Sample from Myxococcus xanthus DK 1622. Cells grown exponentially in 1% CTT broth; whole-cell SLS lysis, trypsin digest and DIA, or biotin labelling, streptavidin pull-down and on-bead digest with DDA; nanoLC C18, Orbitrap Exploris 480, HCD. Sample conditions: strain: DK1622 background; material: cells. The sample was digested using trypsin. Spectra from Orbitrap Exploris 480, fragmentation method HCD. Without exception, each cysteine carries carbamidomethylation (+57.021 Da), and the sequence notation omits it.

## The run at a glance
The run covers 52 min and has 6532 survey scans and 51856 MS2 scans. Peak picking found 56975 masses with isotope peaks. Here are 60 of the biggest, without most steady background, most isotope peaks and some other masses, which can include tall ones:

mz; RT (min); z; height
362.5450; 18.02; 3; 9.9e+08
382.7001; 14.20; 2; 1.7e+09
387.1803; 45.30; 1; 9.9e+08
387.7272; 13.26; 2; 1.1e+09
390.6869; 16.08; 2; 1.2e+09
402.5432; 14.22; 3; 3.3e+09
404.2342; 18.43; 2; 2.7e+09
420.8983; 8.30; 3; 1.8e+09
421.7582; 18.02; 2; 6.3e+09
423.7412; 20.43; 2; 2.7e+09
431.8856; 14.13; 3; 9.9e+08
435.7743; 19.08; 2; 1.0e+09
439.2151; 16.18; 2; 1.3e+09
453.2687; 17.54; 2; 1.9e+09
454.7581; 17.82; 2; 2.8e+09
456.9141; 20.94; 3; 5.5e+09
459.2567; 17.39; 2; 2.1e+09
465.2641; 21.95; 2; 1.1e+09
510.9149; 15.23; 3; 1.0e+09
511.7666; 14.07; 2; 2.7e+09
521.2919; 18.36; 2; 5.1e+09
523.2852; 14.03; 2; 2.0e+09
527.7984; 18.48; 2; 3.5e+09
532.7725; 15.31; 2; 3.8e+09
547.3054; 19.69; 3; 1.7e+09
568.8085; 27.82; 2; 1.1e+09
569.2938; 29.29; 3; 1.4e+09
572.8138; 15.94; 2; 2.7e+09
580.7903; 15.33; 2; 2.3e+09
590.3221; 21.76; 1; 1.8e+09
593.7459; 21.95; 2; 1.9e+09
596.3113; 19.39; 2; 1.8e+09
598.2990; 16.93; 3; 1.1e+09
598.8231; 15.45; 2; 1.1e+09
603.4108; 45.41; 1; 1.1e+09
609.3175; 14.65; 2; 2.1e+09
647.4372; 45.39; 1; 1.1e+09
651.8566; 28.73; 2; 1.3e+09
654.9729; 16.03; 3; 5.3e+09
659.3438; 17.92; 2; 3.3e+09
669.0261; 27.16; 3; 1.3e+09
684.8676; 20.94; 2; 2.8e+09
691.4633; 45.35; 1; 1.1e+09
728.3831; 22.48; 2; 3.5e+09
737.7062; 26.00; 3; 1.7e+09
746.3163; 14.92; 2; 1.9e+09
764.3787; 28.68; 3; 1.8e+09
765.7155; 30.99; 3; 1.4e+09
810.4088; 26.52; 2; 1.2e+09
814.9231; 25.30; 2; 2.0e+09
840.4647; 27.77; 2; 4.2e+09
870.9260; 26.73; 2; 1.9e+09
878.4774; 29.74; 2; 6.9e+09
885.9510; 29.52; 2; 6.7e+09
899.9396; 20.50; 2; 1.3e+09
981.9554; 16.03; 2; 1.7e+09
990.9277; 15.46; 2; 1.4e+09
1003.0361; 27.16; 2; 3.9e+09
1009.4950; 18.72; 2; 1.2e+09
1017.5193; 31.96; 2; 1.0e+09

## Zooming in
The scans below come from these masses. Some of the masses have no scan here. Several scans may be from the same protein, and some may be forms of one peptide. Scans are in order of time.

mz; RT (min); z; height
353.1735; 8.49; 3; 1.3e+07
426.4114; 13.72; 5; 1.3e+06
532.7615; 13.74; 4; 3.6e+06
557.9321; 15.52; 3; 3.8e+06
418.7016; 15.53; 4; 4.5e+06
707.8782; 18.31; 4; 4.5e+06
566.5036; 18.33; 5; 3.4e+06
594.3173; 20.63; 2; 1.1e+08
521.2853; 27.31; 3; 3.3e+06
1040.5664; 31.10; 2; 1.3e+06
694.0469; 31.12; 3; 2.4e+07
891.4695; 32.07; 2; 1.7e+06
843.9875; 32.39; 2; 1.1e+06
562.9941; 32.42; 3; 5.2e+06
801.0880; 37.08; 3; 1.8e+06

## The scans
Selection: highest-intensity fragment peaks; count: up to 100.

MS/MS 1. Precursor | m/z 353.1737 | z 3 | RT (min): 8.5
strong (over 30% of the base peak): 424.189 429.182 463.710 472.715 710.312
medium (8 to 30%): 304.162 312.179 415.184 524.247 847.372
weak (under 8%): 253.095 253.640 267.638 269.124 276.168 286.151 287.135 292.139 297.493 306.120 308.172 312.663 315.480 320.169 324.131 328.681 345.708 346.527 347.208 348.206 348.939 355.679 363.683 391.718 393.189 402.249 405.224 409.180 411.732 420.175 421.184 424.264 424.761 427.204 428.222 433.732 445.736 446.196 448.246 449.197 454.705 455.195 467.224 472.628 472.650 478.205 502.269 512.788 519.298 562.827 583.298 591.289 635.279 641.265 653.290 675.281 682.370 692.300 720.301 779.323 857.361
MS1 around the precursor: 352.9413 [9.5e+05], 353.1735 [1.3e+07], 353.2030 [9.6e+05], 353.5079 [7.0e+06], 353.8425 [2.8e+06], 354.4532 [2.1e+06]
Proposed peptide: LPHGEGYER (confidence 0.99)
Labelled peaks: [(304.162, "y2 +ER"), (467.224, "y3 +Y"), (524.247, "y4 +G"), (653.290, "y5 +E"), (710.312, "y6 +G"), (847.372, "y7 +H"), (424.189, "y7++"), (472.715, "y8++ +P"), (315.480, "y8+++"), (348.206, "b3 +LPH"), (405.224, "b4 +G"), (267.638, "b5++ +E"), (591.289, "b6 +G"), (286.151, "y2-H2O"), (287.135, "y2-NH3"), (635.279, "y5-H2O"), (692.300, "y6-H2O"), (415.184, "y7-H2O++"), (463.710, "y8-H2O++"), (292.139, "internal-PHG"), (306.120, "internal-HGE-H2O"), (324.131, "internal-HGE"), (421.184, "internal-PHGE"), (478.205, "internal-PHGEG"), (641.265, "internal-PHGEGY")]

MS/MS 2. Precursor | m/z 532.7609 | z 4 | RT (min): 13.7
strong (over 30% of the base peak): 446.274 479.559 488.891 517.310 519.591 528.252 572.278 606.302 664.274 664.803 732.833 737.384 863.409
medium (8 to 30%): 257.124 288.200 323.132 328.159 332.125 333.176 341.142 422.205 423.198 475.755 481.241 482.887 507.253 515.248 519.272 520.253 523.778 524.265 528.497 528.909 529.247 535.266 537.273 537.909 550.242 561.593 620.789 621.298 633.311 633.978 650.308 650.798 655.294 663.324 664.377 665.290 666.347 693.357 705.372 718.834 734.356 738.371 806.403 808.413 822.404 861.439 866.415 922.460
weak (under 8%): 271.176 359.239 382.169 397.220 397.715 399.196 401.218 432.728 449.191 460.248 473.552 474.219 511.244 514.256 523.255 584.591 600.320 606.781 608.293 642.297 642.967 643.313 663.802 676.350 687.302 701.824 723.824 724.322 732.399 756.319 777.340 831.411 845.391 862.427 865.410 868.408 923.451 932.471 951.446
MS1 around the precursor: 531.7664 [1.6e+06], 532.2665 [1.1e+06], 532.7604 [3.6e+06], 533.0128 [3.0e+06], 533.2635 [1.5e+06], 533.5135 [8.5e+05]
Proposed peptide: SVNRDDRPDGGASHFASAIR (confidence 0.99)
Labelled peaks: [(288.200, "y2 +IR"), (359.239, "y3 +A"), (446.274, "y4 +S"), (517.310, "y5 +A"), (664.377, "y6 +F"), (401.218, "y7++ +H"), (537.273, "y11++"), (643.313, "y13++ +PD"), (481.241, "y14+++ +R"), (519.591, "y15+++ +D"), (572.278, "b5"), (687.302, "b6 +D"), (422.205, "b7++ +R"), (528.252, "b9++ +PD"), (620.789, "b12++ +GGA"), (732.833, "b14++ +SH"), (488.891, "b14+++"), (537.909, "b15+++ +F"), (561.593, "b16+++ +A"), (271.176, "y2-NH3"), (922.460, "b8-H2O"), (923.451, "b8-NH3"), (655.294, "b13-H2O++"), (723.824, "b14-H2O++"), (724.322, "b14-NH3++"), (528.497, "precursor-NH3++++")]

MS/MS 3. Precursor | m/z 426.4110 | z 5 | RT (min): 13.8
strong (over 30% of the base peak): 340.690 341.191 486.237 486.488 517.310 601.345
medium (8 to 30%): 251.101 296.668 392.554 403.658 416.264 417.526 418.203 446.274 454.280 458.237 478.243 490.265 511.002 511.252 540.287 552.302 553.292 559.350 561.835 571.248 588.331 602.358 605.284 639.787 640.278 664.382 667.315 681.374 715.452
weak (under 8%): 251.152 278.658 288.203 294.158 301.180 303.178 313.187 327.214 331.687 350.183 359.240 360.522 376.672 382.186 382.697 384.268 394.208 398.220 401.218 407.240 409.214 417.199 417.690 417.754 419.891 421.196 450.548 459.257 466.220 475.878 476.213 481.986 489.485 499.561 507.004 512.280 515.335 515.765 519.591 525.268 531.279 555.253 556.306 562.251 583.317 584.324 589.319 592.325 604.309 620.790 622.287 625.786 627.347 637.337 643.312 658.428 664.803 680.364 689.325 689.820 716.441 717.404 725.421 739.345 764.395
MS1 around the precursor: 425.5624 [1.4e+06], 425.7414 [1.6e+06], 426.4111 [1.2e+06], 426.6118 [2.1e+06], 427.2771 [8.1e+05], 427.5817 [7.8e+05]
Same neutral mass as scan 2, in a different charge state and at about the same time. Recurring here: that scan's y2, y3, y4, y5, y6, y7++, y13++ and y15+++.
Proposed peptide: SVNRDDRPDGGASHFASAIR (confidence 0.90)
Labelled peaks: [(288.203, "y2 +IR"), (359.240, "y3 +A"), (446.274, "y4 +S"), (517.310, "y5 +A"), (664.382, "y6 +F"), (401.218, "y7++ +H"), (643.312, "y13++"), (519.591, "y15+++ +DR"), (620.790, "b12++"), (555.253, "b5-NH3")]

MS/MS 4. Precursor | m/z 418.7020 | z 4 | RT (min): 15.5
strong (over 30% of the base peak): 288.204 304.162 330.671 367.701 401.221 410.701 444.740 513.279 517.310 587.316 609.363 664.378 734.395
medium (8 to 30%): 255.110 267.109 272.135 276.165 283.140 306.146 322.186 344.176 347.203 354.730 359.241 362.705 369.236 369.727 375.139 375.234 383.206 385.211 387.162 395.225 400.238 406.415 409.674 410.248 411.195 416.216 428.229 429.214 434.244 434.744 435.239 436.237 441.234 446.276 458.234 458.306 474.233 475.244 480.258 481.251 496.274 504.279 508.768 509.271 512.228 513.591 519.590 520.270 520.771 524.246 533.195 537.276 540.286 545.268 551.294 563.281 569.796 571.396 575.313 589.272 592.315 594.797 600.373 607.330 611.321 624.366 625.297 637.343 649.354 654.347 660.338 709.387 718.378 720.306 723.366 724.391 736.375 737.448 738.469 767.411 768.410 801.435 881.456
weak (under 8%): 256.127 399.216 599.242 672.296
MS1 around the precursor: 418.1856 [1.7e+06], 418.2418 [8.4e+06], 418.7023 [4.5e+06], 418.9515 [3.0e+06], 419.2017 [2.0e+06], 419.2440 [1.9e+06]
Relative to scan 2, this peptide measures about 456.24 Da lighter. Shared peaks include that scan's y3, y4, y5, y6, y7++, y11++, y14+++ and y15+++.
Proposed peptide: DDRPDGGASHFASAIR (confidence 0.99)
Labelled peaks: [(288.204, "y2 +IR"), (359.241, "y3 +A"), (446.276, "y4 +S"), (517.310, "y5 +A"), (664.378, "y6 +F"), (801.435, "y7 +H"), (401.221, "y7++"), (444.740, "y8++ +S"), (480.258, "y9++ +A"), (508.768, "y10++ +G"), (537.276, "y11++ +G"), (594.797, "y12++ +D"), (429.214, "y13+++ +P"), (481.251, "y14+++ +R"), (519.590, "y15+++ +D"), (387.162, "b3 +DDR"), (599.242, "b5 +PD"), (306.146, "internal-FAS")]

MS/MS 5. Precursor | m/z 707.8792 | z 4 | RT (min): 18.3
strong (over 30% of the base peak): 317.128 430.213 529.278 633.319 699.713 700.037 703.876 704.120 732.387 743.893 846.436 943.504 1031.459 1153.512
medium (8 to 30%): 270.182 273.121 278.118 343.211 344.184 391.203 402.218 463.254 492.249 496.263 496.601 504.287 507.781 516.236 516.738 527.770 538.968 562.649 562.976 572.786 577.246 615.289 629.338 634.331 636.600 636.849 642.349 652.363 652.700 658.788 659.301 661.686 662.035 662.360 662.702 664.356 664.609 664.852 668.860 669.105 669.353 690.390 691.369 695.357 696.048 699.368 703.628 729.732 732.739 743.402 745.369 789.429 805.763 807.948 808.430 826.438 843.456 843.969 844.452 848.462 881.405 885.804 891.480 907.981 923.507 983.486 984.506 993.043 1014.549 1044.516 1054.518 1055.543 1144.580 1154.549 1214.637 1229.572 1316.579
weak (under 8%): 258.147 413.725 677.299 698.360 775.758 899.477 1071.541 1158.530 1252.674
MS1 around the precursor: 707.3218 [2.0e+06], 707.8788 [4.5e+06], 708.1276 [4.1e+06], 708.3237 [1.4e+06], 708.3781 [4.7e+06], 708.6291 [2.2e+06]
Proposed peptide: GVEKDLTTVAEAKPHVVAHNVETVER (confidence 0.99)
Labelled peaks: [(504.287, "y4"), (633.319, "y5 +E"), (732.387, "y6 +V"), (846.436, "y7 +N"), (983.486, "y8 +H"), (492.249, "y8++"), (1054.518, "y9 +A"), (527.770, "y9++"), (1252.674, "y11 +VV"), (695.357, "y12++ +H"), (743.893, "y13++ +P"), (496.263, "y13+++"), (807.948, "y14++ +K"), (538.968, "y14+++"), (843.456, "y15++ +A"), (562.649, "y15+++"), (907.981, "y16++ +E"), (629.338, "y17+++ +A"), (993.043, "y18++ +V"), (662.360, "y18+++"), (696.048, "y19+++ +T"), (729.732, "y20+++ +T"), (805.763, "y22+++ +DL"), (848.462, "y23+++ +K"), (636.600, "y23++++"), (891.480, "y24+++ +E"), (668.860, "y24++++"), (642.349, "b6"), (743.402, "b7 +T"), (844.452, "b8 +T"), (943.504, "b9 +V"), (1014.549, "b10 +A"), (507.781, "b10++"), (1214.637, "b12 +EA"), (923.507, "b18++"), (661.686, "b19+++ +H"), (699.713, "b20+++ +N"), (732.739, "b21+++ +V"), (775.758, "b22+++ +E"), (899.477, "y16-NH3++"), (984.506, "y18-NH3++"), (826.438, "b8-H2O"), (413.725, "b8-H2O++"), (463.254, "b9-H2O++"), (258.147, "a3"), (703.628, "precursor-NH3++++"), (270.182, "internal-VVA"), (496.601, "y13+++ M+1"), (636.849, "y23++++ M+1"), (669.105, "y24++++ M+1"), (669.353, "y24++++ M+2"), (703.876, "precursor-NH3++++ M+1")]

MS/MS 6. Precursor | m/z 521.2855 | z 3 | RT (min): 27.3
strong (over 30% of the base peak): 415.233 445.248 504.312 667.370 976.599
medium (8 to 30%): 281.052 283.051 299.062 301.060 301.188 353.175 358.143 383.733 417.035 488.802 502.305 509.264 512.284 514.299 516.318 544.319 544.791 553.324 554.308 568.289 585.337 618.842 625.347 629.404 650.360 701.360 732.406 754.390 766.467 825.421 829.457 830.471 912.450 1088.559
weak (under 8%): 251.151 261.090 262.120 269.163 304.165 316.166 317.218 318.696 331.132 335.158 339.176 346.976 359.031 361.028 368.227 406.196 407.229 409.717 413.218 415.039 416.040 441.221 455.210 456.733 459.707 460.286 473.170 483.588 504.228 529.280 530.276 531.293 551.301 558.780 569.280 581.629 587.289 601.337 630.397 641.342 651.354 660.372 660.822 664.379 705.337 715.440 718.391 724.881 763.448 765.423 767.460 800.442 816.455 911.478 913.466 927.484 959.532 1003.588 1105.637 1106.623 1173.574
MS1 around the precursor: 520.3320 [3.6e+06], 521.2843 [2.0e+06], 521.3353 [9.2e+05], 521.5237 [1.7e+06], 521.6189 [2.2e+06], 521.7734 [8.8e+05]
Proposed peptide: LDPMEPIHLAQAVK (confidence 0.99)
Labelled peaks: [(317.218, "y3 +AVK"), (516.318, "y5 +AQ"), (629.404, "y6 +L"), (766.467, "y7 +H"), (383.733, "y7++"), (976.599, "y9 +PI"), (488.802, "y9++"), (1105.637, "y10 +E"), (553.324, "y10++"), (618.842, "y11++ +M"), (667.370, "y12++ +P"), (445.248, "y12+++"), (724.881, "y13++ +D"), (544.319, "y10-H2O++"), (358.143, "internal-PME"), (473.170, "internal-DPME"), (705.337, "internal-PMEPIH")]

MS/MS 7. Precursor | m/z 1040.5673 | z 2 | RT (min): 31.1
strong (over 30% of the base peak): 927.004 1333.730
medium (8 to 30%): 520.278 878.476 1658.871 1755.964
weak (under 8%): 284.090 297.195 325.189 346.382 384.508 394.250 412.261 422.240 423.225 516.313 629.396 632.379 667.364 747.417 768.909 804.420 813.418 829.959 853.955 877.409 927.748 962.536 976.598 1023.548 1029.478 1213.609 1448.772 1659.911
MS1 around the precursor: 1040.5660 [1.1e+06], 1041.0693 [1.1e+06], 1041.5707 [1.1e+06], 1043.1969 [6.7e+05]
Compared with scan 6, this peptide measures about 518.29 Da heavier. The peaks in common include scan 6's y5, y6, y9 and y12++.
Proposed peptide: VGAPPPLDPMEPIHLAQAVK (confidence 0.90)
Labelled peaks: [(516.313, "y5"), (629.396, "y6 +L"), (976.598, "y9 +PIH"), (1333.730, "y12 +PME"), (667.364, "y12++"), (1448.772, "y13 +D"), (1658.871, "y15 +PL"), (829.959, "y15++"), (1755.964, "y16 +P"), (878.476, "y16++"), (927.004, "y17++ +P"), (962.536, "y18++ +A"), (325.189, "b4"), (422.240, "b5 +P"), (632.379, "b7 +PL"), (747.417, "b8 +D"), (297.195, "a4"), (423.225, "internal-PPLD"), (520.278, "internal-PPPLD")]

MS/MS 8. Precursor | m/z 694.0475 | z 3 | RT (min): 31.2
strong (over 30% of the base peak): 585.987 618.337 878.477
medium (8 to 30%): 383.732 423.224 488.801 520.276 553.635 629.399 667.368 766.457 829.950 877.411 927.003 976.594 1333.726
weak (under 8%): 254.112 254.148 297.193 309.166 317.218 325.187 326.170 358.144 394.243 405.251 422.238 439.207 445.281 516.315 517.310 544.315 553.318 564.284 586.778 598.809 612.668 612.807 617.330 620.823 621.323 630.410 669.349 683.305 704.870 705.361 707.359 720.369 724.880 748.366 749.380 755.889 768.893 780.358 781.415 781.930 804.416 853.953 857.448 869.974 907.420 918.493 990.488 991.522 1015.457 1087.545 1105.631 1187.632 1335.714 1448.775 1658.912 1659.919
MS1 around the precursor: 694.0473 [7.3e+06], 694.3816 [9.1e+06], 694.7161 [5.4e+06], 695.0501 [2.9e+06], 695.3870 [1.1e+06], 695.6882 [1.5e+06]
The same neutral mass as scan 7, at another charge and at about the same time. Recurring here: that scan's y6, y9, y12, y12++, y13, y15++, y16++ and y17++.
Proposed peptide: VGAPPPLDPMEPIHLAQAVK (confidence 0.99)
Labelled peaks: [(317.218, "y3 +AVK"), (445.281, "y4 +Q"), (516.315, "y5 +A"), (629.399, "y6 +L"), (766.457, "y7 +H"), (383.732, "y7++"), (976.594, "y9 +PI"), (488.801, "y9++"), (1105.631, "y10 +E"), (553.318, "y10++"), (1333.726, "y12 +PM"), (667.368, "y12++"), (1448.775, "y13 +D"), (724.880, "y13++"), (781.415, "y14++ +L"), (1658.912, "y15 +P"), (829.950, "y15++"), (878.477, "y16++ +P"), (927.003, "y17++ +P"), (618.337, "y17+++"), (325.187, "b4"), (422.238, "b5 +P"), (544.315, "y10-H2O++"), (869.974, "y16-NH3++"), (918.493, "y17-NH3++"), (297.193, "a4"), (394.243, "a5"), (326.170, "internal-PLD"), (358.144, "internal-PME"), (405.251, "internal-PPPL"), (423.224, "internal-PPLD"), (520.276, "internal-PPPLD"), (617.330, "internal-PPPLDP"), (683.305, "internal-PLDPME"), (1659.919, "y15 M+1")]

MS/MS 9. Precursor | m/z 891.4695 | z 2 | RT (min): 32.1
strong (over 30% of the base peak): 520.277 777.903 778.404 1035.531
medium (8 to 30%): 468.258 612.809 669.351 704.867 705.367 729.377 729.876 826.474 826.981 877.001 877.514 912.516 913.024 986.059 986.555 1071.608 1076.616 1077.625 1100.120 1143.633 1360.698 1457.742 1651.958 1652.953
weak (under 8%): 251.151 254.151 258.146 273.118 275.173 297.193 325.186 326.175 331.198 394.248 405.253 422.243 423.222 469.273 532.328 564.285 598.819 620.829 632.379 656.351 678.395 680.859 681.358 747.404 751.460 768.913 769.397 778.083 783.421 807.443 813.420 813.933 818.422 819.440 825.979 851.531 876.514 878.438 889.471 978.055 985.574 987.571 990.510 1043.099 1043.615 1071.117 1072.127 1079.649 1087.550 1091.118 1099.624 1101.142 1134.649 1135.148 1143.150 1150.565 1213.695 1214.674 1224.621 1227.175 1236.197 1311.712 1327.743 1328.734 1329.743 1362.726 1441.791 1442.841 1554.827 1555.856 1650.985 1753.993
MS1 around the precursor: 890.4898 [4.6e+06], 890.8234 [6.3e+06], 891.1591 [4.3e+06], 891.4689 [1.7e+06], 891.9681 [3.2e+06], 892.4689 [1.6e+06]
Compared with scan 7, the neutral mass is about 298.20 Da lighter. Shared peaks include that scan's b4, b5, b7 and b8. Moved by the same mass: scan 7's y6 to 331.198 (y3 here), y9 to 678.395 (y6 here), y12 to 1035.531 (y9 here), y13 to 1150.565 (y10 here), y15 to 1360.698 (y12 here).
Proposed peptide: VGAPPPLDPMEPIHLAQ (confidence 0.99)
Labelled peaks: [(331.198, "y3 +LAQ"), (468.258, "y4 +H"), (678.395, "y6 +PI"), (807.443, "y7 +E"), (1035.531, "y9 +PM"), (1150.565, "y10 +D"), (1360.698, "y12 +PL"), (680.859, "y12++"), (1457.742, "y13 +P"), (729.377, "y13++"), (1554.827, "y14 +P"), (777.903, "y14++"), (813.420, "y15++ +A"), (325.186, "b4"), (422.243, "b5 +P"), (632.379, "b7 +PL"), (747.404, "b8 +D"), (818.422, "b16++"), (769.397, "y14-NH3++"), (297.193, "a4"), (394.248, "a5"), (405.253, "internal-PPPL"), (423.222, "internal-PPLD"), (520.277, "internal-PPPLD"), (532.328, "internal-PIHLA"), (681.358, "y12++ M+1"), (729.876, "y13++ M+1"), (778.404, "y14++ M+1")]

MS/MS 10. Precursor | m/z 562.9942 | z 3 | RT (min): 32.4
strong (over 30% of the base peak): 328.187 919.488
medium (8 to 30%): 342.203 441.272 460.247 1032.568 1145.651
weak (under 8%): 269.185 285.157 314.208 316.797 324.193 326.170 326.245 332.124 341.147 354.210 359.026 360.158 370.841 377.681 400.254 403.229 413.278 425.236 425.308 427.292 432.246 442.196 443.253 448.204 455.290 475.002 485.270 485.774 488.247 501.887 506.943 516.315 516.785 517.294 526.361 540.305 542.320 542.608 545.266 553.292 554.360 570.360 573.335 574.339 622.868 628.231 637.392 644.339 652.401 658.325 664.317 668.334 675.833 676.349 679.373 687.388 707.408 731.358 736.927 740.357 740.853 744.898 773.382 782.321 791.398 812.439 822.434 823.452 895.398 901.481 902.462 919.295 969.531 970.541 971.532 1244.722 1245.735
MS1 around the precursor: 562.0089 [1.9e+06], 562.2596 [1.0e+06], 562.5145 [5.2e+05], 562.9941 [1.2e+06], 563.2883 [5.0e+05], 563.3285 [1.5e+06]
Proposed peptide: TIVEVLIPDFKGVEK (confidence 0.99)
Labelled peaks: [(432.246, "y4"), (707.408, "y6 +FK"), (354.210, "y6++"), (822.434, "y7 +D"), (919.488, "y8 +P"), (460.247, "y8++"), (1032.568, "y9 +I"), (516.785, "y9++"), (1145.651, "y10 +L"), (573.335, "y10++"), (1244.722, "y11 +V"), (622.868, "y11++"), (687.388, "y12++ +E"), (736.927, "y13++ +V"), (314.208, "b3 +TIV"), (443.253, "b4 +E"), (542.320, "b5 +V"), (901.481, "y8-H2O"), (902.462, "y8-NH3"), (425.236, "b4-H2O"), (637.392, "b6-H2O"), (324.193, "internal-IVE-H2O"), (326.170, "internal-IPD"), (326.245, "internal-VLI"), (328.187, "internal-VEV"), (342.203, "internal-IVE"), (360.158, "internal-PDF"), (441.272, "internal-IVEV"), (488.247, "internal-PDFK"), (644.339, "internal-PDFKGV"), (1245.735, "y11 M+1")]

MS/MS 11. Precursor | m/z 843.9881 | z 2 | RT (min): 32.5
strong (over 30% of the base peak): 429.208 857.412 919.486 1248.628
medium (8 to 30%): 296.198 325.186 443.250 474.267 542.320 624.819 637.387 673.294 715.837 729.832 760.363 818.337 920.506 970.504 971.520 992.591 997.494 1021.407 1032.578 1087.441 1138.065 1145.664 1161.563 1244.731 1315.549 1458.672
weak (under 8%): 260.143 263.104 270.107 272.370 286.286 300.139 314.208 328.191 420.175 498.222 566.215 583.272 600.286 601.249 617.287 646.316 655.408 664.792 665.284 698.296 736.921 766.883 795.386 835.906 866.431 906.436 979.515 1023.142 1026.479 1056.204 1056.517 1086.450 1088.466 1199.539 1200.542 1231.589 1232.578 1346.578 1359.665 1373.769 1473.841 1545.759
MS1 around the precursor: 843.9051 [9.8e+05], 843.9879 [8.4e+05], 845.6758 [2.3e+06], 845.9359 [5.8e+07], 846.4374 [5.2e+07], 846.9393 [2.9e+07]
Same neutral mass as scan 10, at another charge and at about the same time. Shared peaks include that scan's b3, b4, b5, y8, y9, y10, y11 and y13++.
Proposed peptide: TIVEVLIPDFKGVEK (confidence 0.90)
Labelled peaks: [(919.486, "y8"), (1032.578, "y9 +I"), (1145.664, "y10 +L"), (1244.731, "y11 +V"), (1373.769, "y12 +E"), (736.921, "y13++ +V"), (314.208, "b3 +TIV"), (443.250, "b4 +E"), (542.320, "b5 +V"), (655.408, "b6 +L"), (296.198, "b3-H2O"), (637.387, "b6-H2O")]

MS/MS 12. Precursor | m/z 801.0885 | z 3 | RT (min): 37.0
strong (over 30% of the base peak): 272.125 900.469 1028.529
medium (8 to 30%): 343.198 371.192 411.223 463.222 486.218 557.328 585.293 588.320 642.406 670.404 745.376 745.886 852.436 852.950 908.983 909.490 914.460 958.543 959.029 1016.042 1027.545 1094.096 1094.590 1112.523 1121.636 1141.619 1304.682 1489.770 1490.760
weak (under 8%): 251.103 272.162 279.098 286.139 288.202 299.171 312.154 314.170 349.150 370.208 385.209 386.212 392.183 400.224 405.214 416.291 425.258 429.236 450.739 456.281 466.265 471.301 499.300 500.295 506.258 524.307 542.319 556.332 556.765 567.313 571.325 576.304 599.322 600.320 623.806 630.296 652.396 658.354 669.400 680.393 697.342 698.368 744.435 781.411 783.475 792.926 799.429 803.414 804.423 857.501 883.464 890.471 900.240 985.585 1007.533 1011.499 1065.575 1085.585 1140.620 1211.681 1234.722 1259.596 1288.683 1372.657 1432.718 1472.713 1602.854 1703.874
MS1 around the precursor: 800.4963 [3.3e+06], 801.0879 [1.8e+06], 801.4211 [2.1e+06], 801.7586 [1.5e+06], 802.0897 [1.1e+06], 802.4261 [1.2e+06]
Proposed peptide: DVGVDVLTLGQYLQPSQYHLR (confidence 0.99)
Labelled peaks: [(288.202, "y2 +LR"), (425.258, "y3 +H"), (588.320, "y4 +Y"), (803.414, "y6 +SQ"), (900.469, "y7 +P"), (450.739, "y7++"), (1028.529, "y8 +Q"), (1141.619, "y9 +L"), (1304.682, "y10 +Y"), (1432.718, "y11 +Q"), (1489.770, "y12 +G"), (745.376, "y12++"), (1602.854, "y13 +L"), (1703.874, "y14 +T"), (852.436, "y14++"), (908.983, "y15++ +L"), (1016.042, "y17++ +DV"), (1065.575, "y18++ +V"), (1094.096, "y19++ +G"), (272.125, "b3 +DVG"), (371.192, "b4 +V"), (486.218, "b5 +D"), (585.293, "b6 +V"), (698.368, "b7 +L"), (799.429, "b8 +T"), (1011.499, "y8-NH3"), (506.258, "y8-NH3++"), (1472.713, "y12-NH3"), (792.926, "y13-H2O++"), (1007.533, "y17-NH3++"), (1085.585, "y19-NH3++"), (781.411, "b8-H2O"), (343.198, "a4"), (272.162, "internal-TLG"), (299.171, "internal-LGQ"), (314.170, "internal-VDV"), (349.150, "internal-GQY"), (405.214, "internal-QYL"), (429.236, "internal-DVLT"), (804.423, "y6 M+1"), (909.490, "y15++ M+1"), (1094.590, "y19++ M+1")]
Probable second peptide in the scan: DYLALIGDAVDNVPK, 2+, precursor 801.92. Ions: b2 279.098, b3 392.183, b4 463.222, b5 576.304, y9 914.460, y10 1027.545, y11 1140.620

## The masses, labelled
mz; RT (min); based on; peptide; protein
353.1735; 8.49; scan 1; LPHGEGYER; lipA
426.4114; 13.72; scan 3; SVNRDDRPDGGASHFASAIR; lipA
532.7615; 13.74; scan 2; SVNRDDRPDGGASHFASAIR; lipA
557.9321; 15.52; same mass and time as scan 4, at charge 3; DDRPDGGASHFASAIR; lipA
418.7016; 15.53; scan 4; DDRPDGGASHFASAIR; lipA
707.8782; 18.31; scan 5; GVEKDLTTVAEAKPHVVAHNVETVER; lipA
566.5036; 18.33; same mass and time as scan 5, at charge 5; GVEKDLTTVAEAKPHVVAHNVETVER; lipA
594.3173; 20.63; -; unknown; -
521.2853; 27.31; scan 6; LDPMEPIHLAQAVK; lipA
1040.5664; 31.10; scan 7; VGAPPPLDPMEPIHLAQAVK; lipA
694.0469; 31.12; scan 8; VGAPPPLDPMEPIHLAQAVK; lipA
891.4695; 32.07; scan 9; VGAPPPLDPMEPIHLAQ; lipA
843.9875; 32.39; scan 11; TIVEVLIPDFKGVEK; lipA
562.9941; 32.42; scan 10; TIVEVLIPDFKGVEK; lipA
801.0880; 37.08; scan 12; DVGVDVLTLGQYLQPSQYHLR; lipA

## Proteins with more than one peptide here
- Scans 1, 2, 3, 4, 5, 6, 7, 8, 9, 10, 11 and 12: 9 peptides of Lipoyl synthase (lipA, Q1D4N0). These scans cover residues 15-23, 74-93, 104-123, 132-168 and 223-243 of its 298 residues.